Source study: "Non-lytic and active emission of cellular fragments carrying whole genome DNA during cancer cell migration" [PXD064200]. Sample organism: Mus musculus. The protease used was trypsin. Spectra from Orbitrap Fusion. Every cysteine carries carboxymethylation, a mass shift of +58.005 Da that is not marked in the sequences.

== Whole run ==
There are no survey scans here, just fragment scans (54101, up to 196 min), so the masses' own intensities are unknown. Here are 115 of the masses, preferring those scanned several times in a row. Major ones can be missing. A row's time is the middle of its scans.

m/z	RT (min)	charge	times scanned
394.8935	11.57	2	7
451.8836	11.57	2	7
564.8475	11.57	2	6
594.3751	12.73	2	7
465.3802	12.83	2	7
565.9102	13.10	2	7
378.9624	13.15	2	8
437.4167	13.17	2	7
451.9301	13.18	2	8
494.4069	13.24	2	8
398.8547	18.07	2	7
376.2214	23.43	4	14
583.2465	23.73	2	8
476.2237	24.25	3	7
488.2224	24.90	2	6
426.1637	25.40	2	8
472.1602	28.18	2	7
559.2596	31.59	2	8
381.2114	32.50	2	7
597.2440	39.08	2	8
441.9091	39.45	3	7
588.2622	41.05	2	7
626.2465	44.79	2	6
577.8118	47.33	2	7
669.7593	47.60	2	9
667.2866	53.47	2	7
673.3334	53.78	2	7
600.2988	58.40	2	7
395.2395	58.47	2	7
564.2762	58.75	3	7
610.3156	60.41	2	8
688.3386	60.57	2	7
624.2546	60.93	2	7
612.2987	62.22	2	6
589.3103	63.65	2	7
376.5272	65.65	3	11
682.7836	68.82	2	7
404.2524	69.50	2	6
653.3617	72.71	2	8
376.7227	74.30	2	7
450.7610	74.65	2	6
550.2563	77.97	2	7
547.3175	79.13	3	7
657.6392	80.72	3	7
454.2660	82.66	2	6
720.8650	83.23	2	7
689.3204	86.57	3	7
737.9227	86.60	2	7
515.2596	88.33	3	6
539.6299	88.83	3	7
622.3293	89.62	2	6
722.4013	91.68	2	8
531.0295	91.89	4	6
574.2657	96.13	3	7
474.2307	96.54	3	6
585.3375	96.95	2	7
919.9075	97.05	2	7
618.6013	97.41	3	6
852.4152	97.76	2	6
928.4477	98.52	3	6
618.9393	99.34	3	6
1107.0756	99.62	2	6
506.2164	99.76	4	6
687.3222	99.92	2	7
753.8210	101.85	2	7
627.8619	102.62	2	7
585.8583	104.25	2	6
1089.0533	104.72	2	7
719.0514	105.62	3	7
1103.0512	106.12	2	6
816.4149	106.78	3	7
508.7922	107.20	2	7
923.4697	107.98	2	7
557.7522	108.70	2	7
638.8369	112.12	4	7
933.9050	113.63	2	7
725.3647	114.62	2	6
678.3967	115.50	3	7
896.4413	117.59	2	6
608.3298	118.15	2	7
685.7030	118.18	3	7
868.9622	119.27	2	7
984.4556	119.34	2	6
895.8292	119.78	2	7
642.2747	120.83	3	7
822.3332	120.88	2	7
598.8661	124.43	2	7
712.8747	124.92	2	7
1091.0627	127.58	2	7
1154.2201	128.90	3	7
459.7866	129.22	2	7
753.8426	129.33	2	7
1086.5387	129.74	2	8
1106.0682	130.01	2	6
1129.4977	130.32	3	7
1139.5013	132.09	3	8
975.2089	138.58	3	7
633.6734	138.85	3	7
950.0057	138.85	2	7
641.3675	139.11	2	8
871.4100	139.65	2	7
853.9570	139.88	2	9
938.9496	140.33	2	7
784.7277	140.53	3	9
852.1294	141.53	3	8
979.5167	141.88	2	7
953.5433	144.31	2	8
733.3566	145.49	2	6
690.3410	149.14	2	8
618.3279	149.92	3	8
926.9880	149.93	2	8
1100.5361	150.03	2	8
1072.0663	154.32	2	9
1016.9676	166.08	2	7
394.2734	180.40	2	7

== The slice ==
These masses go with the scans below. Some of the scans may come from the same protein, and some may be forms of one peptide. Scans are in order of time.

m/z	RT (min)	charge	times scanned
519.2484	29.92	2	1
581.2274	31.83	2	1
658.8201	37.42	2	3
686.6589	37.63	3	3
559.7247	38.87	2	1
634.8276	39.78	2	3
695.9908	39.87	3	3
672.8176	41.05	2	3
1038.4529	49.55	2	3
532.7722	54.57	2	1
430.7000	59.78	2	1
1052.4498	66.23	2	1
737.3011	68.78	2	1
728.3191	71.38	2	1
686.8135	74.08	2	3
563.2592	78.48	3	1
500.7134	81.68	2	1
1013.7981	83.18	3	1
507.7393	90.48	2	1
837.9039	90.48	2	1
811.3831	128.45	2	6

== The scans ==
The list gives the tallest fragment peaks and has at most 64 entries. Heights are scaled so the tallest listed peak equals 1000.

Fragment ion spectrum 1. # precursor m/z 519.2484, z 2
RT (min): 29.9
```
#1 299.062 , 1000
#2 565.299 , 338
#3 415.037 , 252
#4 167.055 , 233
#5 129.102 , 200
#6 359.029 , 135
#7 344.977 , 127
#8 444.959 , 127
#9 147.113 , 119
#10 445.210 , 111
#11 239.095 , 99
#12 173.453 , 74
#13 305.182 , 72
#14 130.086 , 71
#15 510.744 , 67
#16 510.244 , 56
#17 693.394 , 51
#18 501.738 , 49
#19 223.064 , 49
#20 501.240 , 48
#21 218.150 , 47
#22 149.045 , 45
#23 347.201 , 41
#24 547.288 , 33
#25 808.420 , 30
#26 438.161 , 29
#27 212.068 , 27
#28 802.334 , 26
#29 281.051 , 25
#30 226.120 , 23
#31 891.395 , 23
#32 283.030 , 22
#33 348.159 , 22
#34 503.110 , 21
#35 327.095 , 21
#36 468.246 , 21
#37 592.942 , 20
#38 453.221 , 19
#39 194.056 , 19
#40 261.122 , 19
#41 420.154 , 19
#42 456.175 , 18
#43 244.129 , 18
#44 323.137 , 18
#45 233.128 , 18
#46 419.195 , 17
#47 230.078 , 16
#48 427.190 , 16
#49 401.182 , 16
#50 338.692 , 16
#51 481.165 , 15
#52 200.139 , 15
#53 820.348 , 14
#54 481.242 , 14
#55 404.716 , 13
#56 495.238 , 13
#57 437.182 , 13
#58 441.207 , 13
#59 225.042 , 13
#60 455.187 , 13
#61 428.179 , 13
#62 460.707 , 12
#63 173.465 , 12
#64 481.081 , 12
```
Peaks accounted for: y1 147.113 | y2 218.150 | y3 305.182 | y4 468.246 | y5 565.299 | y6 693.394 | y6++ 347.201 | y7 808.420 | y7++ 404.716 | b2 230.078 | b7 820.348 | y1-H2O 129.102 | y1-NH3 130.086 | y2-H2O 200.139 | y5-H2O 547.288 | y8-NH3++ 453.221 | b2-H2O 212.068 | b3-H2O 327.095 | b4-H2O 455.187 | b4-NH3 456.175 | b7-H2O 802.334 | precursor-H2O++ 510.244 | int(PYSA) 419.195 | precursor-H2O++ M+1 510.744
Best match: [+27.9949]-SNDKPYSAK (likely, 65%) / S[+27.9949]NDKPYSAK (long shot, 25%)
The peaks do not settle the modification site.
From: Claudin-4 (Cldn4, O35054)

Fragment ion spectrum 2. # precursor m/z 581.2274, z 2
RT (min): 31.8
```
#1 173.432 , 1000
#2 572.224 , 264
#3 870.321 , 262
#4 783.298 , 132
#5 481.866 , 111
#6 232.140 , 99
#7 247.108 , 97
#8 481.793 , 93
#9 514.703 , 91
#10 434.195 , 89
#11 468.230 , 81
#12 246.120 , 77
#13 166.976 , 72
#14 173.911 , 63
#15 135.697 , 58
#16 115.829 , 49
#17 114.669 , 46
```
Peaks accounted for: y2 232.140 | y4 434.195 | y7 783.298 | y8 870.321 | precursor-H2O++ 572.224
Best match: QYSSCTSDGR (very likely, 90%)
From: Matrix metalloproteinase-9 (Mmp9, P41245)

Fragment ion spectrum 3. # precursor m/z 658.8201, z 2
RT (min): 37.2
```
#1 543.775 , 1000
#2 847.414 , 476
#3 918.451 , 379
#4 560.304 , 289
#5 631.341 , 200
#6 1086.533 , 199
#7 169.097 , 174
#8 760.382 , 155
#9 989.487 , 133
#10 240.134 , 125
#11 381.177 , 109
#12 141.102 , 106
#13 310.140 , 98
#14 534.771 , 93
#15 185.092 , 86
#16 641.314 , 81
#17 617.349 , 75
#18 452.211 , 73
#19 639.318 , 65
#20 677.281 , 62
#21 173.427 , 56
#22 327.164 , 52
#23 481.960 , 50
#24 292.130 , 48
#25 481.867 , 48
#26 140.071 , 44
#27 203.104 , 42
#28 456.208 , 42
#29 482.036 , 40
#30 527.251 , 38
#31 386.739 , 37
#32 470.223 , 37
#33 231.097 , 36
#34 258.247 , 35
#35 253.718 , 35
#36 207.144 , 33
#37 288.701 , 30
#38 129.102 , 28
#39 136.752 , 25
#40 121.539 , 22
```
Peaks accounted for: y6 560.304 | y7 631.341 | y8 760.382 | y9 847.414 | y10 918.451 | y11 989.487 | y12 1086.533 | y12++ 543.775 | b2 231.097 | b5 470.223 | y1-H2O 129.102 | y12-H2O++ 534.771 | b3-H2O 310.140 | b4-H2O 381.177 | b5-H2O 452.211 | a2 203.104 | int(PA-CO) 141.102 | int(PA) 169.097 | int(PS) 185.092 | int(PAA) 240.134 | int(PAAS) 327.164 | int(PAASE) 456.208
Best match: ETPAASEAPSSAAK (near certain, 99%)
From: Brain acid soluble protein 1 (Basp1, Q91XV3)

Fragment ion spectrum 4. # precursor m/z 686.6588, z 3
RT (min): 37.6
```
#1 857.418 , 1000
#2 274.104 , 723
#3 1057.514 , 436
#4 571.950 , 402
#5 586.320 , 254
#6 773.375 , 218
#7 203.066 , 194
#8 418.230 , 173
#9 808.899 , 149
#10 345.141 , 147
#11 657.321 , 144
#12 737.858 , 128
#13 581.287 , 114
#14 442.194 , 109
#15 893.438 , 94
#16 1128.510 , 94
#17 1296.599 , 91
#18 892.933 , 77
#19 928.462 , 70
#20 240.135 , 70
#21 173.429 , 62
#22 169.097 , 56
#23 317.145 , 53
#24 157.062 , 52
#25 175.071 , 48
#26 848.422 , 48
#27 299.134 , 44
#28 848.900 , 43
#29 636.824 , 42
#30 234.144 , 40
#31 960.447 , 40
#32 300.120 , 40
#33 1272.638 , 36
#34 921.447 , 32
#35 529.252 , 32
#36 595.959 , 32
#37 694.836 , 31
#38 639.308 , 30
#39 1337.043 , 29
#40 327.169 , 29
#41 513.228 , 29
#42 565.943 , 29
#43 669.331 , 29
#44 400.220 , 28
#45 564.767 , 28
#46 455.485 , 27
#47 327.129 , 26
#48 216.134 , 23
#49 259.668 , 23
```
Peaks accounted for: y2 234.144 | y4 418.230 | y6 586.320 | y10 960.447 | y11 1057.514 | y13 1272.638 | y13++ 636.824 | y15++ 737.858 | y16++ 773.375 | y17++ 808.899 | y18++ 857.418 | y19++ 892.933 | y20++ 928.462 | b2 203.066 | b3 274.104 | b4 345.141 | b5 442.194 | b6 513.228 | y2-H2O 216.134 | y4-H2O 400.220 | y18-H2O++ 848.422 | y18-NH3++ 848.900 | b4-H2O 327.129 | a2 175.071 | a4 317.145 | int(AP) 169.097 | int(AAP) 240.135 | int(PAAS) 327.169 | y19++ M+1 893.438
Best match: SDAAPAASDSKPSSAEPAPSSK (near certain, 99%)
From: Brain acid soluble protein 1 (Basp1, Q91XV3)

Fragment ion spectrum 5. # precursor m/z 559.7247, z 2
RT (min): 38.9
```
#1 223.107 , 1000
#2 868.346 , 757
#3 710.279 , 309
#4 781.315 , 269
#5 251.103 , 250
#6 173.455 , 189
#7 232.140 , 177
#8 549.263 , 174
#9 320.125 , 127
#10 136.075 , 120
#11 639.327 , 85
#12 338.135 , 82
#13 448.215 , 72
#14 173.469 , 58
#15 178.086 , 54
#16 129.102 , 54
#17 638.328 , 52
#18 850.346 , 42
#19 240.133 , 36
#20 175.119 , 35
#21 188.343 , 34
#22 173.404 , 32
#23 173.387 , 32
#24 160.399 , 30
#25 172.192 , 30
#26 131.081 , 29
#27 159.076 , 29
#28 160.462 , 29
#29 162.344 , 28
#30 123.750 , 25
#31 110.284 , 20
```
Peaks accounted for: y1 175.119 | y2 232.140 | y4 448.215 | y5 549.263 | y6 710.279 | y7 781.315 | y8 868.346 | b2 251.103 | b3 338.135 | b3-H2O 320.125 | a2 223.107 | int(SA-CO) 131.081 | int(SA) 159.076 | Imm-Y 136.075
Best match: SYSACTTDGR (near certain, 99%)
From: Matrix metalloproteinase-9 (Mmp9, P41245)

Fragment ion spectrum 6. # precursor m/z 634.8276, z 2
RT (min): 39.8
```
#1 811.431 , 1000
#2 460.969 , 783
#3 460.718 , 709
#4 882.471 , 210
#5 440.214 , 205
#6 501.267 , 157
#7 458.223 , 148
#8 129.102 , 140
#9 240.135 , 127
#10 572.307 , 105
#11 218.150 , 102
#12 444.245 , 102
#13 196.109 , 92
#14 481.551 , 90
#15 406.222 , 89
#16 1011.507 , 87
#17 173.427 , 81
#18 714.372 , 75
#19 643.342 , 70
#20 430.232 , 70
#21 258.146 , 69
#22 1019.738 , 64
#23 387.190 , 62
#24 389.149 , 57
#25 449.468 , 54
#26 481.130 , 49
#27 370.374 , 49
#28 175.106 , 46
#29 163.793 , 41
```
Peaks accounted for: y2 218.150 | y4 444.245 | y5 501.267 | y6 572.307 | y7 643.342 | y8 714.372 | y9 811.431 | y9++ 406.222 | y10 882.471 | y11 1011.507 | b2 258.146 | b3 387.190 | b4 458.223 | b2-H2O 240.135 | b4-H2O 440.214 | a1 129.102 | a4 430.232
Best match: [+27.9949]-KTEAPAAAGPEAK (likely, 65%) / KT[+27.9949]EAPAAAGPEAK (long shot, 15%) / K[+27.9949]TEAPAAAGPEAK (long shot, 10%)
The peaks do not settle the modification site.
From: Brain acid soluble protein 1 (Basp1, Q91XV3)

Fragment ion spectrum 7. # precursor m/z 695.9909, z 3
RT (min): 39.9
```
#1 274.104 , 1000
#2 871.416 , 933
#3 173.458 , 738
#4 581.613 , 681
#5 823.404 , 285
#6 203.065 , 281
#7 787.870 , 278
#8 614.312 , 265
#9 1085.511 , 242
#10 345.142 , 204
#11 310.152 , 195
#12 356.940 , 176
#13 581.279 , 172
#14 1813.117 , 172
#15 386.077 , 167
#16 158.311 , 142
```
Peaks accounted for: y6 614.312 | y11 1085.511 | y18++ 871.416 | b2 203.065 | b3 274.104 | b4 345.142
Best match: SDAAPAASDSKPSSAEPAPS[+27.9949]SK (long shot, 20%) / SDAAPAASDSKPSSAEPAPSS[+27.9949]K (long shot, 20%)
The peaks do not settle the modification site.
From: Brain acid soluble protein 1 (Basp1, Q91XV3), if the peptide is right

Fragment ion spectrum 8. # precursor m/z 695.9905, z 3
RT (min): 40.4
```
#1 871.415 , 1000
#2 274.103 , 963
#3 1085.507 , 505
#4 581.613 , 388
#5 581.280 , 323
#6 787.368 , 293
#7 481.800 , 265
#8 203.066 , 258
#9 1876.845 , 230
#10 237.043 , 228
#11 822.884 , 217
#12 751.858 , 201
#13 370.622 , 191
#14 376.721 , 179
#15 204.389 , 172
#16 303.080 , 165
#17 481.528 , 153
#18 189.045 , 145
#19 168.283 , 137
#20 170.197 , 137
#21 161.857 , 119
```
Peaks accounted for: y11 1085.507 | y15++ 751.858 | y16++ 787.368 | y17++ 822.884 | y18++ 871.415 | b2 203.066 | b3 274.103
Best match: SDAAPAASDSKPSSAEPAPS[+27.9949]SK (long shot, 10%) / SDAAPAASDSKPSSAEPAPSS[+27.9949]K (long shot, 10%) / SDAAPAASDSKPSS[+27.9949]AEPAPSSK (long shot, 10%) / SDAAPAASDSKPS[+27.9949]SAEPAPSSK (long shot, 10%)
The peaks do not settle the modification site.
From: Brain acid soluble protein 1 (Basp1, Q91XV3), if the peptide is right

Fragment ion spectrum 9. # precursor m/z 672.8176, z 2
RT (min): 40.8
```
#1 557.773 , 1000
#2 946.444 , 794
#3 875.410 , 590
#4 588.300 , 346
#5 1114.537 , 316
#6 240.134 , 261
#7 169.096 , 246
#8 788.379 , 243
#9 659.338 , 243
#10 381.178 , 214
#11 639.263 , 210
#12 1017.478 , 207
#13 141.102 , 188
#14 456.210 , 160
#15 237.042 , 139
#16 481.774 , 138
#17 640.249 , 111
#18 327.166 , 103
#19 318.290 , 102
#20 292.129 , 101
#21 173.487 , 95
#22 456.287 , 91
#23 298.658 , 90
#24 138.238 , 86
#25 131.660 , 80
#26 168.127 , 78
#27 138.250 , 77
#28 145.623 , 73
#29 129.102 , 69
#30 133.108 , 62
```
Peaks accounted for: y6 588.300 | y7 659.338 | y8 788.379 | y9 875.410 | y10 946.444 | y11 1017.478 | y12 1114.537 | y12++ 557.773 | y1-H2O 129.102 | b4-H2O 381.178 | int(PA-CO) 141.102 | int(PA) 169.096 | int(PAA) 240.134 | int(PAAS) 327.166 | int(PAASE) 456.210
Best match: ETPAASEAPS[+27.9949]SAAK (toss-up, 45%) / ETPAASEAPSS[+27.9949]AAK (toss-up, 45%)
The peaks do not settle the modification site.
From: Brain acid soluble protein 1 (Basp1, Q91XV3)

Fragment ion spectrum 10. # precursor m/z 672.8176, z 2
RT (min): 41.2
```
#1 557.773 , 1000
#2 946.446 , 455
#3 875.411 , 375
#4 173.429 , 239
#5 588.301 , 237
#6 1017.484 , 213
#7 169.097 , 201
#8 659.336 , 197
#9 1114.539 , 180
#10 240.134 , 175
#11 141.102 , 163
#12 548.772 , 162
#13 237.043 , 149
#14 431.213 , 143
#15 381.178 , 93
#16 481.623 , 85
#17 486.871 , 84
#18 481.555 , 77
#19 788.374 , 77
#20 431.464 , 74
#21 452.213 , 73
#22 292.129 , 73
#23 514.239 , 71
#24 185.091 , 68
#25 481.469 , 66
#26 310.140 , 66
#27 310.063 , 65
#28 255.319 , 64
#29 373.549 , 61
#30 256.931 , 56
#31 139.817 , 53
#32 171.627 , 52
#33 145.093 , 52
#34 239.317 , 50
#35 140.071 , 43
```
Peaks accounted for: y6 588.301 | y7 659.336 | y8 788.374 | y9 875.411 | y10 946.446 | y11 1017.484 | y12 1114.539 | y12++ 557.773 | y12-H2O++ 548.772 | b3-H2O 310.140 | b4-H2O 381.178 | b5-H2O 452.213 | int(PA-CO) 141.102 | int(PA) 169.097 | int(PAA) 240.134
Best match: ETPAASEAPS[+27.9949]SAAK (toss-up, 45%) / ETPAASEAPSS[+27.9949]AAK (toss-up, 45%)
The peaks do not settle the modification site.
From: Brain acid soluble protein 1 (Basp1, Q91XV3)

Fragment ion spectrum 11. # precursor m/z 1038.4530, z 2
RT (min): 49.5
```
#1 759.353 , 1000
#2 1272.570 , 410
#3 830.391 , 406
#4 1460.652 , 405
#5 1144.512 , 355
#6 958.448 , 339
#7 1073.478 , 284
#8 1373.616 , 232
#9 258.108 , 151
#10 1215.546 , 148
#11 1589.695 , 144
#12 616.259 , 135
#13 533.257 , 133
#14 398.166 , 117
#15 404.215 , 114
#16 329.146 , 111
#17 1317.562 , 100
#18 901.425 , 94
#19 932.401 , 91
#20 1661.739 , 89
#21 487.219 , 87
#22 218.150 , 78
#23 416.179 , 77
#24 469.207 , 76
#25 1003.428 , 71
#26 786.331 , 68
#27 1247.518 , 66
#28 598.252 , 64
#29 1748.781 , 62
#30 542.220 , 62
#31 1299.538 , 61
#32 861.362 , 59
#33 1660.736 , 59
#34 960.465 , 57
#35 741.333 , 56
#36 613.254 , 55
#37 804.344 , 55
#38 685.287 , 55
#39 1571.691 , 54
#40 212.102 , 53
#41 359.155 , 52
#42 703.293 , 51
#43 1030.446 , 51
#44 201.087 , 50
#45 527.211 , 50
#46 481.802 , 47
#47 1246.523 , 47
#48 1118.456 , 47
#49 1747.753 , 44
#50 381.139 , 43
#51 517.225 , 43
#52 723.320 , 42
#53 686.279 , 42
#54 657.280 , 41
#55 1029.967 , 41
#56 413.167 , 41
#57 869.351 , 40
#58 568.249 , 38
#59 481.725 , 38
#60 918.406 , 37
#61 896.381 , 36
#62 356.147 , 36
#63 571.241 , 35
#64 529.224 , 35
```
Peaks accounted for: y2 218.150 | y4 404.215 | y5 533.257 | y7 759.353 | y8 830.391 | y9 901.425 | y10 958.448 | y11 1073.478 | y12 1144.512 | y13 1215.546 | y14 1272.570 | y15 1373.616 | y16 1460.652 | y17 1589.695 | y18 1660.736 | y19 1747.753 | b3 258.108 | b4 329.146 | b5 416.179 | b6 487.219 | b7 616.259 | b8 703.293 | b9 804.344 | b10 861.362 | b11 932.401 | b12 1003.428 | b13 1118.456 | b15 1246.523 | b16 1317.562 | y7-H2O 741.333 | y17-H2O 1571.691 | b5-H2O 398.166 | b6-H2O 469.207 | b7-H2O 598.252 | b8-H2O 685.287 | b9-H2O 786.331 | b16-H2O 1299.538 | int(EA) 201.087 | int(PEE) 356.147 | int(EASA) 359.155 | int(PEEG) 413.167 | b15 M+1 1247.518 | y18 M+1 1661.739
Best match: AGEASAESTGAADGAAPEEGEAK (near certain, 99%)
From: Brain acid soluble protein 1 (Basp1, Q91XV3)

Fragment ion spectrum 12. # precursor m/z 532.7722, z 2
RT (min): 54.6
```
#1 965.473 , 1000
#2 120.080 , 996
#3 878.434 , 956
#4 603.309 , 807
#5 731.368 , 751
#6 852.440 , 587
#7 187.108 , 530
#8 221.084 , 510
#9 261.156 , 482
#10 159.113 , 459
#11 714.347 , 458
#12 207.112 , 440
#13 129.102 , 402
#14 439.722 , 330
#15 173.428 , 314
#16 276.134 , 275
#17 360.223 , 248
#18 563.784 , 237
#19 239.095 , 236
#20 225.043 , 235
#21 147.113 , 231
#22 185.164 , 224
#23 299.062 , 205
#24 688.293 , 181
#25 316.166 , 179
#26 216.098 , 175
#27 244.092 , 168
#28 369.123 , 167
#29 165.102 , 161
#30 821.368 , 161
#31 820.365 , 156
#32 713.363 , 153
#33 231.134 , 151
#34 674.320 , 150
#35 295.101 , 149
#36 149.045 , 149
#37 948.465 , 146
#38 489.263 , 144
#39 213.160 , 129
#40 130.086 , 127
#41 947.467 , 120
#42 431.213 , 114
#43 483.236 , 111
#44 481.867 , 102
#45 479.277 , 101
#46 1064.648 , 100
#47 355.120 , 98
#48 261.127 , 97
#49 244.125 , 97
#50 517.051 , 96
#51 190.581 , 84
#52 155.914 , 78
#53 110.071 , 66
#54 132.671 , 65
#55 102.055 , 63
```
Peaks accounted for: y1 147.113 | y2 261.156 | y3 360.223 | y4 489.263 | y5 603.309 | y6 731.368 | y7 878.434 | y7++ 439.722 | y8 965.473 | y8++ 483.236 | b2 187.108 | y1-H2O 129.102 | y1-NH3 130.086 | y6-H2O 713.363 | y6-NH3 714.347 | y7-NH3++ 431.213 | b3-H2O 316.166 | b6-NH3 688.293 | a2 159.113 | int(NE-CO) 216.098 | int(NE) 244.092 | int(FQ) 276.134 | Imm-E 102.055 | Imm-F 120.080
Best match: VSFQNEVNK (near certain, 99%)
From: Matrix metalloproteinase-9 (Mmp9, P41245)

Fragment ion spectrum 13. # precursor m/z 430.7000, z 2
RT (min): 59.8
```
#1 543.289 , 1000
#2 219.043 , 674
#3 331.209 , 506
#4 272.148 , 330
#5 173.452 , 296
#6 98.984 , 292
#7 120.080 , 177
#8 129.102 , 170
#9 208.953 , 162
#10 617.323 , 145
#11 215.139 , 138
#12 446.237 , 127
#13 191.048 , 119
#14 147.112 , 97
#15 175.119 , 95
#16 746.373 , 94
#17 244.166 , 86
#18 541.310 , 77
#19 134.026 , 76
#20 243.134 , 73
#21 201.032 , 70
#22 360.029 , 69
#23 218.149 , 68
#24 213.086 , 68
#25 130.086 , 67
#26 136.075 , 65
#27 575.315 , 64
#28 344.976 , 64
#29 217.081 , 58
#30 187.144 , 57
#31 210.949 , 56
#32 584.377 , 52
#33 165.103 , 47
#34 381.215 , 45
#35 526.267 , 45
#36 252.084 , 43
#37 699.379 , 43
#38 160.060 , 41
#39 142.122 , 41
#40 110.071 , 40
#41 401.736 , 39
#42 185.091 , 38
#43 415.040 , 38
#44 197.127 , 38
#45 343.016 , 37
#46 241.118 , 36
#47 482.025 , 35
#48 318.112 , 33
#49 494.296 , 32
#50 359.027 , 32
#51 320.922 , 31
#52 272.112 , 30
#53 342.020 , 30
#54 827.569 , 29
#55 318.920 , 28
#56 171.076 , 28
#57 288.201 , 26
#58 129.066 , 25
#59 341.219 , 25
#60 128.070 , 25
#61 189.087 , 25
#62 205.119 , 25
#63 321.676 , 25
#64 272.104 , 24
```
Peaks accounted for: y1 175.119 | y3 331.209 | y4 446.237 | y5 543.289 | y5++ 272.148 | y7 699.379 | b2 219.043 | b3 318.112 | y5-NH3 526.267 | b2-H2O 201.032 | a1 134.026 | a2 191.048 | int(PD-CO) 185.091 | int(VP) 197.127 | int(PD) 213.086
Best match: CGVPDVGR (near certain, 99%)
From: Matrix metalloproteinase-9 (Mmp9, P41245)

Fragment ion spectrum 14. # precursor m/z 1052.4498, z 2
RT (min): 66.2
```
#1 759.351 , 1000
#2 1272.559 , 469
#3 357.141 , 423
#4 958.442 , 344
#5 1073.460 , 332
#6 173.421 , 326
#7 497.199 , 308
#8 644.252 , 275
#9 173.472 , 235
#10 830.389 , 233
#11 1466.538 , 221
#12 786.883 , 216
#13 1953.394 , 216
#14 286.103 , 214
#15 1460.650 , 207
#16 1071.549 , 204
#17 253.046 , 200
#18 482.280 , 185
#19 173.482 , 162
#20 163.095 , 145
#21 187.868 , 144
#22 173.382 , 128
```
Peaks accounted for: y7 759.351 | y8 830.389 | y10 958.442 | y14 1272.559 | y16 1460.650 | b3 286.103 | b4 357.141 | b7 644.252 | b6-H2O 497.199
Best match: [+27.9949]-AGEASAESTGAADGAAPEEGEAK (toss-up, 40%)
From: Brain acid soluble protein 1 (Basp1, Q91XV3), if the peptide is right

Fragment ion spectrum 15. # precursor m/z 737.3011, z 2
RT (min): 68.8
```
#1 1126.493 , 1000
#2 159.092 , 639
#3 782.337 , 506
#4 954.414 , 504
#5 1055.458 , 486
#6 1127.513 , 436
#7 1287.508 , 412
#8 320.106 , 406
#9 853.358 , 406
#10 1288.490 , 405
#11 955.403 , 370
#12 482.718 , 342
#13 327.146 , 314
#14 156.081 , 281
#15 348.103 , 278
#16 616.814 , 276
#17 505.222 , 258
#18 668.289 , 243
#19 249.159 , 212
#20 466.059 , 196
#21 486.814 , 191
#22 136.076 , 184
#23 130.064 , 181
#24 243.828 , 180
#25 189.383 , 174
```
Peaks accounted for: y4 505.222 | y5 668.289 | y6 782.337 | y7 853.358 | y8 954.414 | y9 1055.458 | y10 1126.493 | y11 1287.508 | b2 348.103 | a2 320.106 | Imm-Y 136.076 | Imm-W 159.092
Best match: WCATTANYDQDK (near certain, 99%)
From: Matrix metalloproteinase-9 (Mmp9, P41245)

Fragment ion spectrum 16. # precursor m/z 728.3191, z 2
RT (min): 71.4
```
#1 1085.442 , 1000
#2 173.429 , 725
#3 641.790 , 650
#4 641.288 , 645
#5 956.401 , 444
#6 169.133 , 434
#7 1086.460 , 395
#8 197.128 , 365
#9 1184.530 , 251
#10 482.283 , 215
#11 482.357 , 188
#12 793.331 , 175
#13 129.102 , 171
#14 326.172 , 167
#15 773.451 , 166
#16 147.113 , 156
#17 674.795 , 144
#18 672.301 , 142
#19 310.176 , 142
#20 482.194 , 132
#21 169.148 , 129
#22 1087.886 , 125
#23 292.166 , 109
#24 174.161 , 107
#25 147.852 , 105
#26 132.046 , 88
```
Peaks accounted for: y1 147.113 | y6 793.331 | y7 956.401 | y8 1085.442 | y9 1184.530 | y10++ 641.288 | y1-H2O 129.102 | int(PVE) 326.172 | y10++ M+1 641.790
Best match: SSPVEYECINEK (near certain, 99%)
From: Copine-3 (Cpne3, Q8BT60)

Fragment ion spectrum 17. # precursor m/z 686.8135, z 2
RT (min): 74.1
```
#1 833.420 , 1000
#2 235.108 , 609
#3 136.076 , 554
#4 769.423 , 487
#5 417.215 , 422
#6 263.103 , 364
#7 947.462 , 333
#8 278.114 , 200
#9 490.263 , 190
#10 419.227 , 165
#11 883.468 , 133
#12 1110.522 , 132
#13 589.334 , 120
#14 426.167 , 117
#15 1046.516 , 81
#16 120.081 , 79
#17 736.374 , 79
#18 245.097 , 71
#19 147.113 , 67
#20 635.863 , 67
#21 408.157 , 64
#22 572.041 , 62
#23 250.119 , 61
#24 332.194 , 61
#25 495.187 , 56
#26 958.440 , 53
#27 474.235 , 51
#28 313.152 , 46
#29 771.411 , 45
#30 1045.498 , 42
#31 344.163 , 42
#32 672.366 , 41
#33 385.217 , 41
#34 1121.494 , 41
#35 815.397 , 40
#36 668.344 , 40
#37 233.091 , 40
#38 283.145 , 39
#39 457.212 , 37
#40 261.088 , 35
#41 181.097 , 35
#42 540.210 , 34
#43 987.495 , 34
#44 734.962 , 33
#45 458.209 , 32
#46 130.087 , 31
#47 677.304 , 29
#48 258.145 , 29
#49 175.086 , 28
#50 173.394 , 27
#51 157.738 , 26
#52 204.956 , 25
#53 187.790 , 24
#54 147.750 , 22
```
Peaks accounted for: y1 147.113 | y3 332.194 | y4 419.227 | y5 490.263 | y6 589.334 | y7 736.374 | y8 833.420 | y8++ 417.215 | y9 947.462 | y9++ 474.235 | y10 1110.522 | b2 263.103 | b3 426.167 | b4 540.210 | y1-NH3 130.087 | y2-NH3 258.145 | y7-CH4SO 672.366 | y8-CH4SO 769.423 | y8-CH4SO++ 385.217 | y9-CH4SO 883.468 | b3-H2O 408.157 | a2 235.108 | int(PM[+15.9949]) 245.097 | int(YN-CO) 250.119 | int(YN) 278.114 | int(PM[+15.9949]V) 344.163 | int(NPM[+15.9949]V) 458.209 | Imm-F 120.081 | Imm-Y 136.076
Best match: DFYNPM[+15.9949]VASGQK (near certain, 99%)
From: Claudin-4 (Cldn4, O35054)

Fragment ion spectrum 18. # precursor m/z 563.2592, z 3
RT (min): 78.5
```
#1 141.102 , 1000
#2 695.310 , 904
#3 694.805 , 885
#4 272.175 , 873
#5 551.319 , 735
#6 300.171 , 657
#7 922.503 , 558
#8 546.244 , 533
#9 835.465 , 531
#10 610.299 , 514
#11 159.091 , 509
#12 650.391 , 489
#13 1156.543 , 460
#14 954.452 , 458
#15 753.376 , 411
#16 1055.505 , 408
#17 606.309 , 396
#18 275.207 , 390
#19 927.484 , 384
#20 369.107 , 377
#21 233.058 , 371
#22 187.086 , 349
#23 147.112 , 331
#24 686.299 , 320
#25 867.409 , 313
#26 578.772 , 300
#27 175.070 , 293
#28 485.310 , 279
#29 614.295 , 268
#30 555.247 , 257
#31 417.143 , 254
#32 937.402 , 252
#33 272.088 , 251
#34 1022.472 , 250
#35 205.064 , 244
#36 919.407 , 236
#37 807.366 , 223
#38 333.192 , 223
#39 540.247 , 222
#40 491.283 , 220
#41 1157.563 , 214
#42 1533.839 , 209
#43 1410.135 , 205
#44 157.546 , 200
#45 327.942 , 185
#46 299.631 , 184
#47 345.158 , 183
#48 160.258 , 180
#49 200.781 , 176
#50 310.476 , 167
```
Peaks accounted for: y1 147.112 | y2 275.207 | y4 491.283 | y5 606.309 | y6 753.376 | y7 867.409 | y8 954.452 | y9 1055.505 | y10 1156.543 | y10++ 578.772 | y11++ 614.295 | y12++ 694.805 | b2 300.171 | y12-NH3++ 686.299 | a2 272.175 | Imm-W 159.091 | y12++ M+1 695.310
Best match: LWCATTSNFDTDKK (near certain, 99%)
From: Matrix metalloproteinase-9 (Mmp9, P41245)

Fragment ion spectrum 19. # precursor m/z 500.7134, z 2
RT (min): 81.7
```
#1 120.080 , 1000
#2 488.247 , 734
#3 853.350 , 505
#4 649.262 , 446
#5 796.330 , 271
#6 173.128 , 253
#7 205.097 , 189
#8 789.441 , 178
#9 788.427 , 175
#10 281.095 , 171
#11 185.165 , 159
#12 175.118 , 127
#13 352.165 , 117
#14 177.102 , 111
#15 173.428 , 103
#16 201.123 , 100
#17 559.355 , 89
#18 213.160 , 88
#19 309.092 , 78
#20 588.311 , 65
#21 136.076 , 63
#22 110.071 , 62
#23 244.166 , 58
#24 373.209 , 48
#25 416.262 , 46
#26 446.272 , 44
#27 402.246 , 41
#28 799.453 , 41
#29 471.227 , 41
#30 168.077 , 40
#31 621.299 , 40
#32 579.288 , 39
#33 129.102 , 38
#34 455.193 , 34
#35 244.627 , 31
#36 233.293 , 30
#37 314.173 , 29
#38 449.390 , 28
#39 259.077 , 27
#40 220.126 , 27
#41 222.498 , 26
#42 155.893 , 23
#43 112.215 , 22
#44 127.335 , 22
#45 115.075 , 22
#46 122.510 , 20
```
Peaks accounted for: y1 175.118 | y4 488.247 | y4++ 244.627 | y5 649.262 | y6 796.330 | y7 853.350 | b2 205.097 | b3 352.165 | a2 177.102 | int(CP) 259.077 | int(FC-CO) 281.095 | int(FC) 309.092 | Imm-F 120.080
Best match: FGFCPSER (near certain, 99%)
From: Matrix metalloproteinase-9 (Mmp9, P41245)

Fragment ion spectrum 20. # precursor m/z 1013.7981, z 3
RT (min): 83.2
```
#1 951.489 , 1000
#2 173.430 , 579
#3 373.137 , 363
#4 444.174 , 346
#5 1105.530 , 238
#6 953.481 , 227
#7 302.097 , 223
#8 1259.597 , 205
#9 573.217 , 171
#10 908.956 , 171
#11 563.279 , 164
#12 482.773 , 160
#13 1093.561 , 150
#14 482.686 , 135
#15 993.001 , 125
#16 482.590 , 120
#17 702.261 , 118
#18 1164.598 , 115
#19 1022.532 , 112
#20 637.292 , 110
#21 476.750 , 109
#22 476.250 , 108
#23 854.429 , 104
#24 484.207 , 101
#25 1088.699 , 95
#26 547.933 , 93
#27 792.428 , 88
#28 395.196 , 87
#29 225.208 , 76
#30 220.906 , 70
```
Peaks accounted for: y10 854.429 | y11 951.489 | y11++ 476.250 | y12 1022.532 | y13 1093.561 | y14 1164.598 | y24++ 1105.530 | b3 302.097 | b4 373.137 | b5 444.174 | b6 573.217 | b7 702.261 | int(PEPA) 395.196 | int(EEQP) 484.207 | int(PEPAPA) 563.279 | y11++ M+1 476.750
Best match: [+27.9949]-SEGAAEEQPEPAPAPEQEAAAPGPAAGGEAPK (toss-up, 40%)
From: Brain acid soluble protein 1 (Basp1, Q91XV3), if the peptide is right

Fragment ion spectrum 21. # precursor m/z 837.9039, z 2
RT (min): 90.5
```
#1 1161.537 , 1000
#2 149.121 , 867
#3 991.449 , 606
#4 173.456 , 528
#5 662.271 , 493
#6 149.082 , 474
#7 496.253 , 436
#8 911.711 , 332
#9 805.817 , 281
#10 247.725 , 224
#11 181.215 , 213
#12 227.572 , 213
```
Peaks accounted for: y6 662.271 | y9 991.449 | y11 1161.537 | b7-H2O 496.253
Best match: GAGTGGLGLTVEGPCEAK (toss-up, 60%)
From: Filamin-B (Flnb, Q80X90) (or a close relative), if the peptide is right

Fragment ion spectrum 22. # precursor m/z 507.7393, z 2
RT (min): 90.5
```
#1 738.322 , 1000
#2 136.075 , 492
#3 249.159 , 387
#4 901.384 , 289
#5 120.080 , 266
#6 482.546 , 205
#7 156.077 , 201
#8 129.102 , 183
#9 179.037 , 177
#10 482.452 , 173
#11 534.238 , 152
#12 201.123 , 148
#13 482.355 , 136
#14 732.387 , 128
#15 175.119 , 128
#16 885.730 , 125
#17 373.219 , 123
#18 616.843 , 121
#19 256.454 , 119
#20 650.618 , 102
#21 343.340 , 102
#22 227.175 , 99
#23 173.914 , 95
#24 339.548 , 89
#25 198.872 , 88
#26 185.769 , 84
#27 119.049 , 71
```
Peaks accounted for: y1 175.119 | y3 373.219 | y4 534.238 | y6 738.322 | y7 901.384 | a2 249.159 | Imm-F 120.080 | Imm-Y 136.075
Best match: LYGFCPTR (near certain, 98%)
From: Matrix metalloproteinase-9 (Mmp9, P41245)

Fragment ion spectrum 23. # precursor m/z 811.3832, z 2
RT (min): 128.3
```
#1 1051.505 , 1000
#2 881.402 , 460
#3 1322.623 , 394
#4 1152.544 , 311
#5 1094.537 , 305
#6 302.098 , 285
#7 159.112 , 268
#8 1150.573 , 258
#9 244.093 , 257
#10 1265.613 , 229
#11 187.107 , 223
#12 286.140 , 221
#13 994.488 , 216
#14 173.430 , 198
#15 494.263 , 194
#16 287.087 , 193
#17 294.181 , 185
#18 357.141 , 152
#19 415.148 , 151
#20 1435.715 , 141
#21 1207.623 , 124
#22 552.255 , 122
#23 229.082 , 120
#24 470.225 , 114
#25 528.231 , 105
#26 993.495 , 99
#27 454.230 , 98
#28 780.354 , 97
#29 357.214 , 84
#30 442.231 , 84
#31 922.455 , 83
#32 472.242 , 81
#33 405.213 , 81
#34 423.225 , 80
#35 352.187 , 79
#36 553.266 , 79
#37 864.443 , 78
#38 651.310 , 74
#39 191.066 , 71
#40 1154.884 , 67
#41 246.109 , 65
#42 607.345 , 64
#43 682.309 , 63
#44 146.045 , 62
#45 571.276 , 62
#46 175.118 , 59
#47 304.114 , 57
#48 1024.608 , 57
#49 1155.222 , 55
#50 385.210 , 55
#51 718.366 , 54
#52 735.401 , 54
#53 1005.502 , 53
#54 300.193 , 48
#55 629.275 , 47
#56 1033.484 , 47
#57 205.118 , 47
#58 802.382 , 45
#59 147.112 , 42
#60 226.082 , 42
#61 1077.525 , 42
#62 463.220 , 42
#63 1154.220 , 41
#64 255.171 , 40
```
Peaks accounted for: none made
Best match: unknown

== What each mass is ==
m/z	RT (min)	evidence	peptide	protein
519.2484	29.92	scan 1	[+27.9949]-SNDKPYSAK (site uncertain)	Cldn4
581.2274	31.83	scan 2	QYSSCTSDGR	Mmp9
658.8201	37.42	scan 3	ETPAASEAPSSAAK	Basp1
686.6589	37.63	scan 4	SDAAPAASDSKPSSAEPAPSSK	Basp1
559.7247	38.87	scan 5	SYSACTTDGR	Mmp9
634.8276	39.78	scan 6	[+27.9949]-KTEAPAAAGPEAK (site uncertain)	Basp1
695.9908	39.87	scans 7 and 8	SDAAPAASDSKPSSAEPAPS[+27.9949]SK (only a guess)	Basp1, if the peptide is right
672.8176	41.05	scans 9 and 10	ETPAASEAPS[+27.9949]SAAK (site uncertain)	Basp1
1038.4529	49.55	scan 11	AGEASAESTGAADGAAPEEGEAK	Basp1
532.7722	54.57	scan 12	VSFQNEVNK	Mmp9
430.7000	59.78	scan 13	CGVPDVGR	Mmp9
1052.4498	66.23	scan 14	[+27.9949]-AGEASAESTGAADGAAPEEGEAK (only a guess)	Basp1, if the peptide is right
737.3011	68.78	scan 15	WCATTANYDQDK	Mmp9
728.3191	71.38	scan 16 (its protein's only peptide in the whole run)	SSPVEYECINEK	Cpne3 (rests on one peptide)
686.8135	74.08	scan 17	DFYNPM[+15.9949]VASGQK	Cldn4
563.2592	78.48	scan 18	LWCATTSNFDTDKK	Mmp9
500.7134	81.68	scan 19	FGFCPSER	Mmp9
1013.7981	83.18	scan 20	[+27.9949]-SEGAAEEQPEPAPAPEQEAAAPGPAAGGEAPK (only a guess)	Basp1, if the peptide is right
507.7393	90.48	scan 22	LYGFCPTR	Mmp9
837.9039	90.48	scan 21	GAGTGGLGLTVEGPCEAK (uncertain)	Flnb (or a close relative), if the peptide is right
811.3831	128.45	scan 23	not assigned	-

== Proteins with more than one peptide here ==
- Scans 1 and 17: 2 peptides of Claudin-4 (Cldn4, O35054). These scans cover residues 146-157 and 189-197 of its 210 residues.
- Scans 2, 5, 12, 13, 15, 18, 19 and 22: 8 peptides of Matrix metalloproteinase-9 (Mmp9, P41245). These scans cover residues 100-107, 240-249, 268-275, 313-332, 357-366, 371-384 and 700-708 of its 730 residues.
- Scans 3, 4, 6, 9, 10 and 11: 4 peptides of Brain acid soluble protein 1 (Basp1, Q91XV3). These scans cover residues 124-195 of its 226 residues. Scans 7, 8, 14 and 20 may belong here too.